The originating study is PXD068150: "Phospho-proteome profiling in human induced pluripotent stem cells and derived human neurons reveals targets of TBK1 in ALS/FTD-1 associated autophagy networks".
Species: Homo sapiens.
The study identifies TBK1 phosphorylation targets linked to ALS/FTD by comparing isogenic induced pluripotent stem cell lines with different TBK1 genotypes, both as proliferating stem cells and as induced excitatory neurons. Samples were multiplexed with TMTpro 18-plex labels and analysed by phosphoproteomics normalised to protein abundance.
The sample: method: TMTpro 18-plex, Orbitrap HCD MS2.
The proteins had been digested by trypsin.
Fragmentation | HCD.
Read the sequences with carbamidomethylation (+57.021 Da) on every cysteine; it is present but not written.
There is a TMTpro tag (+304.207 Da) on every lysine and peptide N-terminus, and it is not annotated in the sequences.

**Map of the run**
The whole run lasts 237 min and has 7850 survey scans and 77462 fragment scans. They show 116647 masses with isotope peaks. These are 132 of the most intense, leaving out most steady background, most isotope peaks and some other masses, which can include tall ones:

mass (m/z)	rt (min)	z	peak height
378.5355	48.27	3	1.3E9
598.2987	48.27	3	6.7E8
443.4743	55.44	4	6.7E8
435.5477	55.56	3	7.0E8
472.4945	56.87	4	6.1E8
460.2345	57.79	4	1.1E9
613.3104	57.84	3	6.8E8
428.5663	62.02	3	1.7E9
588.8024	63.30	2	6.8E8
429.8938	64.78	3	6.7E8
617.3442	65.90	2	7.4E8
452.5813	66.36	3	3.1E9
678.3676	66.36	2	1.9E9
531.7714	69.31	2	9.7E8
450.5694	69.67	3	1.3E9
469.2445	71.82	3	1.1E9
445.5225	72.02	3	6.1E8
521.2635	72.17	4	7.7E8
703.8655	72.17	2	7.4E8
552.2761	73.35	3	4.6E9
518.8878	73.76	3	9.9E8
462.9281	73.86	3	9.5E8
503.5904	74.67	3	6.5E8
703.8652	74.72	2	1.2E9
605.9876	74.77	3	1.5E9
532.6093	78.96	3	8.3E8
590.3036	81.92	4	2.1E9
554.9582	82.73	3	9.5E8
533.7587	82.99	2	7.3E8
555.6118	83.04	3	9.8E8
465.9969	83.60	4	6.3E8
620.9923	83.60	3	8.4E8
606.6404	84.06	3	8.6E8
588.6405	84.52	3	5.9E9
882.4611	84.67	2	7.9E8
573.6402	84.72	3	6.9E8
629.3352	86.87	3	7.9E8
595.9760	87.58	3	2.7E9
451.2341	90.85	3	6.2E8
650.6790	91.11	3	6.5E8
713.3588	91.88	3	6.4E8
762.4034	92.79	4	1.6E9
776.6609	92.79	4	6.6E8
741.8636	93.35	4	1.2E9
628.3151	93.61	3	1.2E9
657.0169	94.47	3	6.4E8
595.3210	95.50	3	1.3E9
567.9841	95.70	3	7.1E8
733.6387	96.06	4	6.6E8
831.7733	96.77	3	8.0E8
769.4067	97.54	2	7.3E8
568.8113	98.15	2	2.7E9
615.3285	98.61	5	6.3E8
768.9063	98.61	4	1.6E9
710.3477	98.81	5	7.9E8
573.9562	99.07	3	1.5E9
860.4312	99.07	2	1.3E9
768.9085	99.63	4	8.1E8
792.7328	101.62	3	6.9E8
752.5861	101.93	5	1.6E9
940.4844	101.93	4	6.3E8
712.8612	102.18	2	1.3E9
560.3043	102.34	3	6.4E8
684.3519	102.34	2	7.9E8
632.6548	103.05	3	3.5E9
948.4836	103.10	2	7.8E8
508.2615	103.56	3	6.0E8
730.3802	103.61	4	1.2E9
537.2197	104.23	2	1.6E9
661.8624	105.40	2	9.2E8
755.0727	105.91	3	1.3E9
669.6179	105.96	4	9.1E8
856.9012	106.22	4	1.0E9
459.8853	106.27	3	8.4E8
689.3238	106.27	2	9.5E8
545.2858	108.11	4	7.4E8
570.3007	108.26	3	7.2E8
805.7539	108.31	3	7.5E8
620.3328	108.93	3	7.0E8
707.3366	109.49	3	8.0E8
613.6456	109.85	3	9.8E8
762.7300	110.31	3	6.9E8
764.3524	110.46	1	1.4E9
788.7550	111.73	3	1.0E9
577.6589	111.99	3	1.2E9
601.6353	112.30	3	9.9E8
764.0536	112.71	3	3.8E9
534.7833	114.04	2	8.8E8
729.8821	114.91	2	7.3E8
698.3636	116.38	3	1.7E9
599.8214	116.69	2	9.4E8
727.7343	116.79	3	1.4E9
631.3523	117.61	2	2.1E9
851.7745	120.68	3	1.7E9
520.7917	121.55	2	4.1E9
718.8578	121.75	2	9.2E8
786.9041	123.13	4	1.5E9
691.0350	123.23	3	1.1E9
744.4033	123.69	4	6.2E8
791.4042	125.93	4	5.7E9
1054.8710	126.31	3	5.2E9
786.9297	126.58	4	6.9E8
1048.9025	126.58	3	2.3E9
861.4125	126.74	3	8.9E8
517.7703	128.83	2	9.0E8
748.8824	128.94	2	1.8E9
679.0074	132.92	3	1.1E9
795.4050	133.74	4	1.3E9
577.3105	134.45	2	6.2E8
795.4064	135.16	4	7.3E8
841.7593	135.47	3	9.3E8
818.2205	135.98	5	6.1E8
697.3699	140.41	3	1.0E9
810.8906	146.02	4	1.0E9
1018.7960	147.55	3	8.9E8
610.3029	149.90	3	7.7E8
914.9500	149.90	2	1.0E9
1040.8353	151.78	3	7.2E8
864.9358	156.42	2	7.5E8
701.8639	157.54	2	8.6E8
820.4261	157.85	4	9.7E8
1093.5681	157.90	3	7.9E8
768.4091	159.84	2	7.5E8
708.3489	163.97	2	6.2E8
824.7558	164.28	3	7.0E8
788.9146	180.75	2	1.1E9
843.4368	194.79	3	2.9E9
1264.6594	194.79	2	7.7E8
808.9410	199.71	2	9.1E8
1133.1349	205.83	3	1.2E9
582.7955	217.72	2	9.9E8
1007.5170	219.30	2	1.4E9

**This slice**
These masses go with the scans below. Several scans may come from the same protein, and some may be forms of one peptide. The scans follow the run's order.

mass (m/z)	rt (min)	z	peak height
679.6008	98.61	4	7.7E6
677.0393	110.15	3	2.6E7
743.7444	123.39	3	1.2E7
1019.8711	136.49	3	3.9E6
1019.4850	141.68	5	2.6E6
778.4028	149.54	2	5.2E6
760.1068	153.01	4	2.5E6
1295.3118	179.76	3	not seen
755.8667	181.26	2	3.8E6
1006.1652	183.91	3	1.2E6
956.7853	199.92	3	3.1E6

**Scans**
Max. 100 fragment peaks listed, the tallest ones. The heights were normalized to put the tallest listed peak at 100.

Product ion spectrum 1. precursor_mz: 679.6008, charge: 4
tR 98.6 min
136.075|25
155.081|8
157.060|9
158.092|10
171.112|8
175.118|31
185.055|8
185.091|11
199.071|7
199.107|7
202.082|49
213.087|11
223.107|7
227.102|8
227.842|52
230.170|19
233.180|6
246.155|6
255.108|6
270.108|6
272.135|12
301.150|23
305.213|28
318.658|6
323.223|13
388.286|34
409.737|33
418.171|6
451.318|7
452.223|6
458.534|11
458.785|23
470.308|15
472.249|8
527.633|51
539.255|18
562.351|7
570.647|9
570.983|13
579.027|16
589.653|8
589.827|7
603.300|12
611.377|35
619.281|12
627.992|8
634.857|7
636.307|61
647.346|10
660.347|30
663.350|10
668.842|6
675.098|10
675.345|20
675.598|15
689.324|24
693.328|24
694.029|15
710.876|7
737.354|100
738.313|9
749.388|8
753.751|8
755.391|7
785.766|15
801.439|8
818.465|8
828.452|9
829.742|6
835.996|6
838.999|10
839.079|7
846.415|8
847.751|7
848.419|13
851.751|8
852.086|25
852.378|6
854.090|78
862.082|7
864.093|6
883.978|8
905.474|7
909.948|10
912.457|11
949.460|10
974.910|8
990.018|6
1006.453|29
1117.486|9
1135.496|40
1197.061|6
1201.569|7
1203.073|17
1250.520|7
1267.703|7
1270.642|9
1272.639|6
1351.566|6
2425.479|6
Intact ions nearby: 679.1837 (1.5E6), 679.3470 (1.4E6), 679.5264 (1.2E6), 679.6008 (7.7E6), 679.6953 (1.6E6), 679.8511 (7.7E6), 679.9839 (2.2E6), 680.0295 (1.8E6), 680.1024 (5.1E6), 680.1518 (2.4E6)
Ion assignments: 175.118: y1 +R | 452.223: y3 +YN | 539.255: y4 +S | 636.307: y5 +P | 318.658: y5++ | 737.354: y6 +T | 852.378: y7 +D | 1006.453: y9 +GP | 1135.496: y10 +E | 1250.520: y11 +D | 1351.566: y12 +T | 949.460: y14++ +NK | 818.465: b4 | 409.737: b4++ | 527.633: b8+++ | 570.647: b9+++ +E | 883.978: b10++ +G | 589.653: b10+++ | 990.018: b12++ +PD | 660.347: b12+++ | 694.029: b13+++ +T | 755.391: b15+++ +PS | 847.751: b17+++ +YN | 158.092: y1-NH3 | 272.135: y2-NH3 | 619.281: y5-NH3 | 1117.486: y10-H2O | 801.439: b4-NH3 | 675.098: parent-H2O++++ | 675.345: parent-NH3++++ | 270.108: internal GPD | 136.075: imm(Y) | 305.213: tag ion | 570.983: b9+++ isotope | 675.598: parent-NH3++++ isotope
Possible identities: {"LREDNKTDEGPDTPSYNR": "99%"}

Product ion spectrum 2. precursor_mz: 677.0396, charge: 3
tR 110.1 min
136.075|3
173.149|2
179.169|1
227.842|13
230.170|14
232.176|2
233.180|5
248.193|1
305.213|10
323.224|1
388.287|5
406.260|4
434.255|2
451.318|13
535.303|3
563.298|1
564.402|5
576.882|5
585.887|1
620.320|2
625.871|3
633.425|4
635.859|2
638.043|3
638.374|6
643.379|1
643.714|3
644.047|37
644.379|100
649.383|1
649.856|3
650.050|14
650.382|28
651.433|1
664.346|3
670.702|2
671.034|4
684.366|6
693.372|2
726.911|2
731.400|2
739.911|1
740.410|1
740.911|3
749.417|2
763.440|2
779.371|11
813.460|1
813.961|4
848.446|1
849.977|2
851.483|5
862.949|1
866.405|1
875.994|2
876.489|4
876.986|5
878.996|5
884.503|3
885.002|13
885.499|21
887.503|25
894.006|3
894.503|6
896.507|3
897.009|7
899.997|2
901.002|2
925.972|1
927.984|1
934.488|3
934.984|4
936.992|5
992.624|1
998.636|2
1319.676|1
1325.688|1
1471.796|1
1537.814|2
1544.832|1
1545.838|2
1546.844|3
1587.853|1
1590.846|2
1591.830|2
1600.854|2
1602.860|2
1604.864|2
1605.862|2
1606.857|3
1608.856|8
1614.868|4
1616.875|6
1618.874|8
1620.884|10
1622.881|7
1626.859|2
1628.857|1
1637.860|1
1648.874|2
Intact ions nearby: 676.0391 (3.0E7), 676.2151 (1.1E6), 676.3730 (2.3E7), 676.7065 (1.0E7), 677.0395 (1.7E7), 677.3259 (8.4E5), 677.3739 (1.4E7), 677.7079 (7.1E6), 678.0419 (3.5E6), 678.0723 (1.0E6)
Ion assignments: 451.318: y1 +K | 564.402: y2 +I | 731.400: y3 +S(ph) | 625.871: y5++ +SK | 406.260: b1 +T | 535.303: b2 +E | 664.346: b3 +E | 779.371: b4 +D | 866.405: b5 +S | 649.856: b6++ +K | 633.425: y3-H3PO4 | 576.882: y5-H3PO4++ | 763.440: y8-H3PO4++ | 684.366: b7-H3PO4++ | 740.911: b8-H3PO4++ | 644.379: parent-H3PO4+++ | 671.034: parent-H2O+++ | 305.213: tag ion
Possible identities: {"TEEDSKS(ph)IK": "98%"}

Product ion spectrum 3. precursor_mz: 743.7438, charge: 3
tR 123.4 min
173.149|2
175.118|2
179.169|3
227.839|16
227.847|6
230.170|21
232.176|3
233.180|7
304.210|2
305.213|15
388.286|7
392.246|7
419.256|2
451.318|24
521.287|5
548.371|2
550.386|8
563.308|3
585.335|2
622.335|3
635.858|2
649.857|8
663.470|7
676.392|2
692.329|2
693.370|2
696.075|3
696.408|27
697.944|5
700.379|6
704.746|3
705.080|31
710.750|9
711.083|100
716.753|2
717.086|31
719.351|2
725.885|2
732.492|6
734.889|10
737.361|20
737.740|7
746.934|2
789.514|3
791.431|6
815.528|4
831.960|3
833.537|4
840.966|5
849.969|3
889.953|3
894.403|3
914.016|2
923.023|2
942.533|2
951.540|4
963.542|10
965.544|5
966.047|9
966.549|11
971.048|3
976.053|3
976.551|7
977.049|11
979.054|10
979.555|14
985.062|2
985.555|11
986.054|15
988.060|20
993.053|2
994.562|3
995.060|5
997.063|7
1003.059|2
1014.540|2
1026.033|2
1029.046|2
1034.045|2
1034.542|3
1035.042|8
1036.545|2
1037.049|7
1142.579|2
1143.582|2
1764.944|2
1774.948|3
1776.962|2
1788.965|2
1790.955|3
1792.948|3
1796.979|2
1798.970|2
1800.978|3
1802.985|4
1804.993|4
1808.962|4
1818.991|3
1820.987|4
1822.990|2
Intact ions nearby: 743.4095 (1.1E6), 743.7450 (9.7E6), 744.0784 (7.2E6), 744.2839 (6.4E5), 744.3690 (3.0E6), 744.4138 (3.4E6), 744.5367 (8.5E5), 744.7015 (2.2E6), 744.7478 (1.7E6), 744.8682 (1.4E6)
Ion assignments: 451.318: y1 +K | 550.386: y2 +V | 663.470: y3 +L | 746.934: y7++ | 392.246: b1 +S | 521.287: b2 +E | 622.335: b3 +T | 737.361: b4 +D | 585.335: b5++ +K | 649.857: b6++ +E | 700.379: b7++ +T | 889.953: b10++ +S(ph)LV | 732.492: y4-H3PO4 | 833.537: y5-H3PO4 | 697.944: y7-H3PO4++ | 719.351: b4-H2O | 734.889: b8-H3PO4++ | 791.431: b9-H3PO4++ | 840.966: b10-H3PO4++ | 711.083: parent-H3PO4+++ | 737.740: parent-H2O+++ | 305.213: tag ion
Possible identities: {"SETDKETS(ph)LVK": "98%"}

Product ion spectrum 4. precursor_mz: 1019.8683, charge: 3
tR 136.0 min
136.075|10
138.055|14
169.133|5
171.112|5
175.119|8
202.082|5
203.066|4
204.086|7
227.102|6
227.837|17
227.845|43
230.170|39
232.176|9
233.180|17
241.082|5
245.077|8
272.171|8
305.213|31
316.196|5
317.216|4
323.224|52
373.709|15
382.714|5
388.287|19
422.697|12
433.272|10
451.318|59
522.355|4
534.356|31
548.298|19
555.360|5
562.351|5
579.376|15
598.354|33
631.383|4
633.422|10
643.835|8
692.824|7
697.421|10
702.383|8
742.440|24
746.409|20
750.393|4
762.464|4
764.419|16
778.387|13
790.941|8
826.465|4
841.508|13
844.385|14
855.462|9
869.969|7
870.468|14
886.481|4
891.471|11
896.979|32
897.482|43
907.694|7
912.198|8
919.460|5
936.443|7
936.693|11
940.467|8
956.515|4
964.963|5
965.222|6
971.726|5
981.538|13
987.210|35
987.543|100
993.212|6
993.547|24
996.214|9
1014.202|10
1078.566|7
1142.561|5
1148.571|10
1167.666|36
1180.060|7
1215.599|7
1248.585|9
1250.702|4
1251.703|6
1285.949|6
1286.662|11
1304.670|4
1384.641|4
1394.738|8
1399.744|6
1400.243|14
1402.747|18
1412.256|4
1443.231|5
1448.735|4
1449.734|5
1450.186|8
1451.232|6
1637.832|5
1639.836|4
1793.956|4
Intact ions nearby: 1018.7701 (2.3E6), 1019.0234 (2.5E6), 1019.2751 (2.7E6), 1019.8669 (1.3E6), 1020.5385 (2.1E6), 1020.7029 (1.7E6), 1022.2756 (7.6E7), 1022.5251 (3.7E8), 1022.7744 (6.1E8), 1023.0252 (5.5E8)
Ion assignments: 451.318: y1 +K | 579.376: y2 +Q | 742.440: y3 +Y | 841.508: y4 +V | 1167.666: y7 +PTQ | 433.272: b1 +Q | 548.298: b2 +D | 778.387: b4 +TE | 891.471: b5 +L | 1148.571: b7 +QE | 790.941: b8++ +K | 855.462: b9++ +E | 562.351: y2-NH3 | 1250.702: y8-H3PO4 | 896.979: b10-H3PO4++ | 750.393: a4 | 987.210: parent-H3PO4+++ | 136.075: imm(Y) | 305.213: tag ion | 897.482: b10-H3PO4++ isotope | 987.543: parent-H3PO4+++ isotope | 1251.703: y8-H3PO4 isotope
Possible identities: {"QDTELQEKET(ph)PTQVYQK": "99%"}

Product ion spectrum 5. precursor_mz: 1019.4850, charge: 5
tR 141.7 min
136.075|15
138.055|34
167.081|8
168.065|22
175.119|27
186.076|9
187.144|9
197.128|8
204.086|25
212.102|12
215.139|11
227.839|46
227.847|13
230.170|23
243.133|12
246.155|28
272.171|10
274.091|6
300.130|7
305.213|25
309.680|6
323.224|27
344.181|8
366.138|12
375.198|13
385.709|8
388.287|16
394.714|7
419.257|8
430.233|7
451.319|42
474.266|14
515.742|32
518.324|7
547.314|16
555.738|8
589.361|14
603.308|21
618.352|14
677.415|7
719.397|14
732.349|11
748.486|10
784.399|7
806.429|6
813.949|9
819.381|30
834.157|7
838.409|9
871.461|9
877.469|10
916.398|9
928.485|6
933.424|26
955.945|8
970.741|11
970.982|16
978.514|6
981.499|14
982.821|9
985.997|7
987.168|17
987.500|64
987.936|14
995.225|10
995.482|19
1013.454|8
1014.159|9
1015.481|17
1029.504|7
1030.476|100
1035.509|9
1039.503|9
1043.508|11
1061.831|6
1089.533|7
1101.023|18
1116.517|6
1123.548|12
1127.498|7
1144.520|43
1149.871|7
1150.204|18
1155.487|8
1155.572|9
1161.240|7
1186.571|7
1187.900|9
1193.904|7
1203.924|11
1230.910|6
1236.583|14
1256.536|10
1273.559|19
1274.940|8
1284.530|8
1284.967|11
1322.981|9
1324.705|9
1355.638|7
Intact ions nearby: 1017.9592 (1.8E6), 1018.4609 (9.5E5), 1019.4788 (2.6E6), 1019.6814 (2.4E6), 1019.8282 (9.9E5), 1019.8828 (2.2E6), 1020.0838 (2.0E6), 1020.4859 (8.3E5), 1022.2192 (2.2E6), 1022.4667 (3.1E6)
Ion assignments: 175.119: y1 +R | 246.155: y2 +A | 375.198: y3 +E | 474.266: y4 +V | 603.308: y5 +E | 732.349: y6 +E | 819.381: y7 +S | 933.424: y8 +N | 1030.476: y9 +P | 515.742: y9++ | 1144.520: y10 +N | 1273.559: y11 +E | 419.257: b1 +N | 547.314: b2 +Q | 618.352: b3 +A | 719.397: b4 +T | 806.429: b5 +S | 877.469: b6 +A | 978.514: b7 +T | 813.949: b10++ +SEK | 871.461: b11++ +D | 928.485: b12++ +N | 985.997: b13++ +D | 1043.508: b14++ +D | 1101.023: b15++ +D | 1236.583: b25+++ | 916.398: y8-NH3 | 1013.454: y9-NH3 | 1127.498: y10-NH3 | 1256.536: y11-NH3 | 344.181: internal TIE | 136.075: imm(Y) | 305.213: tag ion
Possible identities: {"NQATSATSEKDNDDDQS(ph)DKGTYTIELENPNSEEVEAR": "40%", "NQATSATSEKDNDDDQSDKGTYT(ph)IELENPNSEEVEAR": "25%", "NQATSATSEKDNDDDQSDKGT(ph)YTIELENPNSEEVEAR": "20%", "NQATSATSEKDNDDDQSDKGTY(ph)TIELENPNSEEVEAR": "5%"}
These differ only in where the modification sits.

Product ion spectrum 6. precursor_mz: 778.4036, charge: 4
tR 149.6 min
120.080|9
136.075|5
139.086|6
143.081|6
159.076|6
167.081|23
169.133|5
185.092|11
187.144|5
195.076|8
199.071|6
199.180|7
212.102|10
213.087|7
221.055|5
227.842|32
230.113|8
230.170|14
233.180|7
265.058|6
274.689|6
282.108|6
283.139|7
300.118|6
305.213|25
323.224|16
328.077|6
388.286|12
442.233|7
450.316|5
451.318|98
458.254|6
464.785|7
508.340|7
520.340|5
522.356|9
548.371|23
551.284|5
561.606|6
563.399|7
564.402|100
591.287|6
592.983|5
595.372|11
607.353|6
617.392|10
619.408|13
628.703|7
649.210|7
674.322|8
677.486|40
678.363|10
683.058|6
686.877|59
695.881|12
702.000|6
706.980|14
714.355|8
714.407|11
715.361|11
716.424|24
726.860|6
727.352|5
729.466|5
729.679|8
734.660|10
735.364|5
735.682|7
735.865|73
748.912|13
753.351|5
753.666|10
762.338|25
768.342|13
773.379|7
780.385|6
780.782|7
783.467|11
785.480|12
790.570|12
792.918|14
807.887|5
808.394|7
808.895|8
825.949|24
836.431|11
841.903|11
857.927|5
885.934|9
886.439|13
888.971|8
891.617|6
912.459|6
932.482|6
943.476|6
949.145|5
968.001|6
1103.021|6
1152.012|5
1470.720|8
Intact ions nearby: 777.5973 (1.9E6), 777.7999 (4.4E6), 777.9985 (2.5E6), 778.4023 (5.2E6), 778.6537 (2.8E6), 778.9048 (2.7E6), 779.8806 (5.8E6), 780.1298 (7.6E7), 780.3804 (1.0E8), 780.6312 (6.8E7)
Ion assignments: 451.318: y1 +K | 564.402: y2 +L | 677.486: y3 +I | 790.570: y4 +L | 891.617: y5 +T | 1470.720: b9 | 735.865: b9++ | 841.903: b11++ +PD | 561.606: b11+++ | 706.980: b15+++ | 464.785: b5-H3PO4++ | 686.877: b9-H3PO4++ | 726.860: b9-H2O++ | 727.352: b9-NH3++ | 792.918: b11-H3PO4++ | 836.431: b12-H3PO4++ | 1152.012: b17-H2O++ | 282.108: internal PDS-H2O | 300.118: internal PDS | 649.210: internal PDSSM(ox)D | 305.213: tag ion
Possible identities: {"IRERS(ph)ESLDPDSSM(ox)DTTLILK": "70%", "IRERSES(ph)LDPDSSM(ox)DTTLILK": "25%"}
These differ only in where the modification sits.

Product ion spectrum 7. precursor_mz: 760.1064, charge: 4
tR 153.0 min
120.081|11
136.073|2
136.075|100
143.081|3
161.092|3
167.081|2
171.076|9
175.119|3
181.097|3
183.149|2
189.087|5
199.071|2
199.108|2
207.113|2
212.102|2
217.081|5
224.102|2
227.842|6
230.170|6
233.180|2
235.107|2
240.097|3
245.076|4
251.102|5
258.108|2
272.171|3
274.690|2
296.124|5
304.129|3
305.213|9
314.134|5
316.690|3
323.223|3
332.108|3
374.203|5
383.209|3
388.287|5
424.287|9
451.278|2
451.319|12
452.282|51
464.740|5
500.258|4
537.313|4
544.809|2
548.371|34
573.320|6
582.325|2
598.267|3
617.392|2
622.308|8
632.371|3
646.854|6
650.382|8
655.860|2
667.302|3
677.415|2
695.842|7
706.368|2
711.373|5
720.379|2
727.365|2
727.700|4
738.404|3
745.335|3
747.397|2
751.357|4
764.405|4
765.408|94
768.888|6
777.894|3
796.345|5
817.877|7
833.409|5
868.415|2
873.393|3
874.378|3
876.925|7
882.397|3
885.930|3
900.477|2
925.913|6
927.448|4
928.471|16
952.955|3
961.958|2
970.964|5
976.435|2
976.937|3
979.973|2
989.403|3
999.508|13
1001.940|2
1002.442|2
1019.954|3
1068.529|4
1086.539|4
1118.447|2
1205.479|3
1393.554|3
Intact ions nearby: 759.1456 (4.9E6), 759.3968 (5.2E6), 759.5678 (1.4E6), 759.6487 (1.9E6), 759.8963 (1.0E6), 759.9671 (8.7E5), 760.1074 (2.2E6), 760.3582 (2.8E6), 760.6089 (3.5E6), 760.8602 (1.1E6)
Ion assignments: 451.319: y1 +K | 548.371: y2 +P | 274.690: y2++ | 622.308: y8++ | 695.842: y9++ +F | 817.877: y11++ +DE | 882.397: y12++ +E | 925.913: y13++ +S | 976.435: y14++ +T | 1019.954: y15++ +S | 452.282: b1 +F | 650.382: b3 +PT | 765.408: b4 +D | 928.471: b5 +Y | 999.508: b6 +A | 1086.539: b7 +S | 617.392: y3-H3PO4 | 544.809: y7-H3PO4++ | 573.320: y8-H3PO4++ | 646.854: y9-H3PO4++ | 711.373: y10-H3PO4++ | 751.357: y10-H2O++ | 768.888: y11-H3PO4++ | 833.409: y12-H3PO4++ | 873.393: y12-H2O++ | 876.925: y13-H3PO4++ | 927.448: y14-H3PO4++ | 970.964: y15-H3PO4++ | 632.371: b3-H2O | 747.397: b4-H2O | 1068.529: b7-H2O | 424.287: a1 | 900.477: a5 | 161.092: internal ST-CO | 171.076: internal ST-H2O | 181.097: internal PT-H2O | 189.087: internal ST | 199.071: internal TD-H2O | 199.108: internal PT | 207.113: internal YA-CO | 217.081: internal TD | 235.107: internal YA | 245.076: internal ED | 296.124: internal PTD-H2O | 314.134: internal PTD | 332.108: internal SED | 120.081: imm(F) | 136.075: imm(Y) | 305.213: tag ion | 976.937: y14++ isotope
Possible identities: {"FPTDYASTSEDEFGSNRNS(ph)PK": "80%", "FPTDYASTSEDEFGS(ph)NRNSPK": "20%"}
These differ only in where the modification sits.

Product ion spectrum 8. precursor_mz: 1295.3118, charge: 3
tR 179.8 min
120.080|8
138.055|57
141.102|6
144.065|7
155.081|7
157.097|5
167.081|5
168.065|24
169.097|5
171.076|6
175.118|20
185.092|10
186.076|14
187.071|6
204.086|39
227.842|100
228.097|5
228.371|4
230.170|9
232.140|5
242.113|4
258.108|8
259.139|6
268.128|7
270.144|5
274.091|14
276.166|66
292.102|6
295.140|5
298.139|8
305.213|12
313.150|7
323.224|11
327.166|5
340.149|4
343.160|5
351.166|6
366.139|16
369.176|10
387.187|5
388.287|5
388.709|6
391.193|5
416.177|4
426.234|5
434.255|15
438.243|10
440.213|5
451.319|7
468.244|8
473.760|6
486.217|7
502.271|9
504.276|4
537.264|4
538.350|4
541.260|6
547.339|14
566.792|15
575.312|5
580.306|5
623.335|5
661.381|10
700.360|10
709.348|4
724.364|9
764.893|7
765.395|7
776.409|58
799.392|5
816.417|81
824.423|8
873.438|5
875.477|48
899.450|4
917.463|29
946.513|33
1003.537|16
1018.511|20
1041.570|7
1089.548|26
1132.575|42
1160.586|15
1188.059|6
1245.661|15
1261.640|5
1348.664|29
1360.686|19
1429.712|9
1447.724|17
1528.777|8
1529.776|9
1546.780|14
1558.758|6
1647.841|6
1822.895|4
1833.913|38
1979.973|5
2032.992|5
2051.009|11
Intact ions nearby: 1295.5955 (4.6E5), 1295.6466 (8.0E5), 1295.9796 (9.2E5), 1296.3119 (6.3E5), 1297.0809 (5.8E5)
Ion assignments: 175.118: y1 +R | 276.166: y2 +T | 391.193: y3 +D | 504.276: y4 +I | 575.312: y5 +A | 816.417: y8 +PGS | 917.463: y9 +T | 1018.511: y10 +T | 1089.548: y11 +A | 1160.586: y12 +A | 1261.640: y13 +T | 1348.664: y14 +S | 724.364: y15++ +V | 1833.913: y19 | 434.255: b1 +E | 547.339: b2 +I | 661.381: b3 +N | 776.409: b4 +D | 875.477: b5 +V | 946.513: b6 +A | 1003.537: b7 +G | 1132.575: b8 +E | 1245.661: b9 +I | 1360.686: b10 +D | 1447.724: b11 +S | 1546.780: b12 +V | 1647.841: b13 +T | 1979.973: b17 | 2051.009: b18 +A | 259.139: y2-NH3 | 799.392: y8-NH3 | 899.450: y9-H2O | 1429.712: b11-H2O | 1528.777: b12-H2O | 1529.776: b12-NH3 | 2032.992: b18-H2O | 141.102: internal AP-CO | 155.081: internal PG | 157.097: internal PS-CO | 167.081: internal PS-H2O | 169.097: internal AP | 185.092: internal PS | 187.071: internal GE | 242.113: internal PGS | 258.108: internal AGE | 270.144: internal TAP | 313.150: internal PGSA | 327.166: internal GTAP | 343.160: internal IND | 387.187: internal PSTT | 426.234: internal PGSAI | 541.260: internal PGSAID | 305.213: tag ion
Possible identities: {"EINDVAGEIDSVTSSGTAPSTTVSTAATTPGSAIDTR": "99%"}

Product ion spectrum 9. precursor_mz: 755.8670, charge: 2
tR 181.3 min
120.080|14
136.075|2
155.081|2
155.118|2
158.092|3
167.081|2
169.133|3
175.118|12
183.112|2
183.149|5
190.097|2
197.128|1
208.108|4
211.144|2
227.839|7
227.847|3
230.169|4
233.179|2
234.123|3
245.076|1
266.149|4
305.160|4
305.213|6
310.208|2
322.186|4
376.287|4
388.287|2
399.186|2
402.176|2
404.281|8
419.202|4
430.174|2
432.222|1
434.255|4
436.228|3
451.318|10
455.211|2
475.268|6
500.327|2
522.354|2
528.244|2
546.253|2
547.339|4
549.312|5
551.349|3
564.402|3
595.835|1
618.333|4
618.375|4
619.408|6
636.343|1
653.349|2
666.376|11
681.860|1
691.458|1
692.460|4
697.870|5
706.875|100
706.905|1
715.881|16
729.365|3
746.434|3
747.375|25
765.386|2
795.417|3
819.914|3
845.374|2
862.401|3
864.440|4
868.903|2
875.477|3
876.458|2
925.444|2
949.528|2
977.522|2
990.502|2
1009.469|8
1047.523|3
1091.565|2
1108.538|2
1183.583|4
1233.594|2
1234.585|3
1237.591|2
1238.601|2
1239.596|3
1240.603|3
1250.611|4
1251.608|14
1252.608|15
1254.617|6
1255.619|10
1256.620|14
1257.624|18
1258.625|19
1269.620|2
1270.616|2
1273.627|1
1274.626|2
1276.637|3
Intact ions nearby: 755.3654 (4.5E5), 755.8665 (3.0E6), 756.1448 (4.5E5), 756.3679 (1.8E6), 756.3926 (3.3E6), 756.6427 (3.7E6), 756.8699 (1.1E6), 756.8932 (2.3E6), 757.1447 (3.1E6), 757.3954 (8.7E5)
Ion assignments: 175.118: y1 +R | 322.186: y2 +F | 436.228: y3 +N | 549.312: y4 +L | 404.281: b1 +V | 551.349: b2 +F | 666.376: b3 +D | 795.417: b4 +E | 158.092: y1-NH3 | 305.160: y2-NH3 | 419.202: y3-NH3 | 618.333: y5-H3PO4 | 747.375: y6-H3PO4 | 862.401: y7-H3PO4 | 1009.469: y8-H3PO4 | 864.440: b5-H3PO4 | 977.522: b6-H3PO4 | 1091.565: b7-H3PO4 | 376.287: a1 | 706.875: parent-H3PO4++ | 245.076: internal DE | 120.080: imm(F) | 305.213: tag ion
Possible identities: {"VFDES(ph)LNFR": "99%"}

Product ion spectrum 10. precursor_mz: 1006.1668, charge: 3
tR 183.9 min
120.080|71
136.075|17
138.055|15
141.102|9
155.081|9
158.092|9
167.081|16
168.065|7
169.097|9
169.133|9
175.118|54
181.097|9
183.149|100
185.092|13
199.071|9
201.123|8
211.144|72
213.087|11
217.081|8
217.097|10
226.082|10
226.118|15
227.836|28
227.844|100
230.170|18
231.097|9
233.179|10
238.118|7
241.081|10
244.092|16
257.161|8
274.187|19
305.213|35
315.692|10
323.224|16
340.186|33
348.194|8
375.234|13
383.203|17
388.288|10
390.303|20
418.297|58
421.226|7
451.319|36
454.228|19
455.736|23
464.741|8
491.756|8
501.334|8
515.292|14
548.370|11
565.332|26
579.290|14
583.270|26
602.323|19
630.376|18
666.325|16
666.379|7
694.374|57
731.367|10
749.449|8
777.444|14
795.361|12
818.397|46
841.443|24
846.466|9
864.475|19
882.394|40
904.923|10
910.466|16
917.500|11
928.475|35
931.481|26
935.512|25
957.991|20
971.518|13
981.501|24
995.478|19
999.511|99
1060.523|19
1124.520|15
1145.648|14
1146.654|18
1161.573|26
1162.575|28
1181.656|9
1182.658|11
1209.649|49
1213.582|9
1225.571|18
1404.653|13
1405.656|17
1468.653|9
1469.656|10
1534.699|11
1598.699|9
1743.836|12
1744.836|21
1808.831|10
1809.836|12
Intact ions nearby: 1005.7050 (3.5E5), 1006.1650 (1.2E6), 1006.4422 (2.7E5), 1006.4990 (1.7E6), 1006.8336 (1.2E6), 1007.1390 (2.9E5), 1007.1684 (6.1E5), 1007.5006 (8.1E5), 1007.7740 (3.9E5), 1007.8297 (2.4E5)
Ion assignments: 175.118: y1 +R | 274.187: y2 +V | 375.234: y3 +T | 579.290: y5 +GM(ox) | 666.325: y6 +S | 795.361: y7 +E | 882.394: y8 +S | 995.478: y9 +I | 1124.520: y10 +E | 1225.571: y11 +T | 1468.653: y13 +NE | 418.297: b1 +I | 565.332: b2 +M(ox) | 694.374: b3 +E | 841.443: b4 +F | 928.475: b5 +S | 999.511: b6 +A | 1209.649: b8 +PL | 158.092: y1-NH3 | 257.161: y2-NH3 | 515.292: y5-CH4SO | 602.323: y6-CH4SO | 731.367: y7-CH4SO | 818.397: y8-CH4SO | 931.481: y9-CH4SO | 1060.523: y10-CH4SO | 1161.573: y11-CH4SO | 1404.653: y13-CH4SO | 1743.836: y16-CH4SO | 501.334: b2-CH4SO | 630.376: b3-CH4SO | 777.444: b4-CH4SO | 864.475: b5-CH4SO | 910.466: b5-H2O | 935.512: b6-CH4SO | 981.501: b6-H2O | 1145.648: b8-CH4SO | 390.303: a1 | 666.379: a3 | 971.518: a6 | 1181.656: a8 | 340.186: internal PLE | 454.228: internal PLEN | 583.270: internal PLENE | 120.080: imm(F) | 305.213: tag ion | 1146.654: b8-CH4SO isotope | 1162.575: y11-CH4SO isotope | 1182.658: a8 isotope | 1405.656: y13-CH4SO isotope | 1469.656: y13 isotope | 1744.836: y16-CH4SO isotope
Possible identities: {"IM(ox)EFSAPLPLENETEISESGM(ox)TVR": "99%"}

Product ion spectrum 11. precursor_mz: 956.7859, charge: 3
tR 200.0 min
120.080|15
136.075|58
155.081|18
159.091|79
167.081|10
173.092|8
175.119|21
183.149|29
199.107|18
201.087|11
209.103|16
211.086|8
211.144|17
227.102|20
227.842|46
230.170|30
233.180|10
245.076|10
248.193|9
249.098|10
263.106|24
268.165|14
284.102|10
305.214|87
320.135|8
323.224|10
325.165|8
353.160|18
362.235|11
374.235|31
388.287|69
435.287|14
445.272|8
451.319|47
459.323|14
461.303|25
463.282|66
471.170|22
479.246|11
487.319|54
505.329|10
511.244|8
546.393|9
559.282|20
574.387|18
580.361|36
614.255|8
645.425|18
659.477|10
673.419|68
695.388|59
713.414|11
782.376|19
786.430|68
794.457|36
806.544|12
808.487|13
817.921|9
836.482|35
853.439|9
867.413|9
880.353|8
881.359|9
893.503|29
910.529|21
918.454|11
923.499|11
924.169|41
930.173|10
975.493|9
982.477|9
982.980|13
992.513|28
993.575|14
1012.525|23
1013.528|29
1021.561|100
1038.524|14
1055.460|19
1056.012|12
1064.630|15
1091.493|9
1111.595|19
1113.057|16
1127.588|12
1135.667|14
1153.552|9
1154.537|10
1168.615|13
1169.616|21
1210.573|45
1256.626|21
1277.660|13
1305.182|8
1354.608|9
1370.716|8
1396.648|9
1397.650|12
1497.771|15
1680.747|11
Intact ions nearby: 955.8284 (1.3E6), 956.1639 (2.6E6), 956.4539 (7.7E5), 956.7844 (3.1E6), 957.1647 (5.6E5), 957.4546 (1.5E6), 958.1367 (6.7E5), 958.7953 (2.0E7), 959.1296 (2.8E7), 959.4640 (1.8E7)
Ion assignments: 451.319: y1 +K | 580.361: y2 +E | 695.388: y3 +D | 794.457: y4 +V | 923.499: y5 +E | 1038.524: y6 +D | 1153.552: y7 +D | 1210.573: y8 +G | 1396.648: y9 +W | 362.235: b1 +G | 463.282: b2 +T | 673.419: b4 +PL | 836.482: b5 +Y | 893.503: b6 +G | 1021.561: b7 +Q | 445.272: b2-H2O | 435.287: a2 | 645.425: a4 | 808.487: a5 | 559.282: internal PLYGQ | 136.075: imm(Y) | 159.091: imm(W) | 305.214: tag ion | 1397.650: y9 isotope
Possible identities: {"GTPLYGQPS(ph)WWGDDEVDEK selected as M+1": "99%"}

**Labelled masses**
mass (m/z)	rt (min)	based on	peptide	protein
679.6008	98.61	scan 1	LREDNKTDEGPDTPSYNR	CEP170
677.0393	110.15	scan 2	TEEDSKS(ph)IK	CEP170
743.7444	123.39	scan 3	SETDKETS(ph)LVK	CEP170
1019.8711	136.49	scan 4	QDTELQEKET(ph)PTQVYQK	CEP170
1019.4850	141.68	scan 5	NQATSATSEKDNDDDQS(ph)DKGTYTIELENPNSEEVEAR (site uncertain)	CEP170
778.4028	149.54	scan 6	IRERS(ph)ESLDPDSSM(ox)DTTLILK (site uncertain)	CEP170
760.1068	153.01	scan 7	FPTDYASTSEDEFGSNRNS(ph)PK (site uncertain)	CEP170
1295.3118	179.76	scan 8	EINDVAGEIDSVTSSGTAPSTTVSTAATTPGSAIDTR	CEP170
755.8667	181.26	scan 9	VFDES(ph)LNFR	CEP170
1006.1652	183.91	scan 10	IM(ox)EFSAPLPLENETEISESGM(ox)TVR	CEP170
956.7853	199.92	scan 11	GTPLYGQPS(ph)WWGDDEVDEK selected as M+1	CEP170

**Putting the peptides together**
- Scans 1, 2, 3, 4, 5, 6, 7, 8, 9, 10 and 11: 11 peptides of Centrosomal protein of 170 kDa (CEP170, Q5SW79). These scans cover residues 173-191, 350-358, 481-517, 603-626, 673-689, 732-742, 875-895, 908-925, 1233-1253, 1315-1351 and 1358-1366 of its 1584 residues.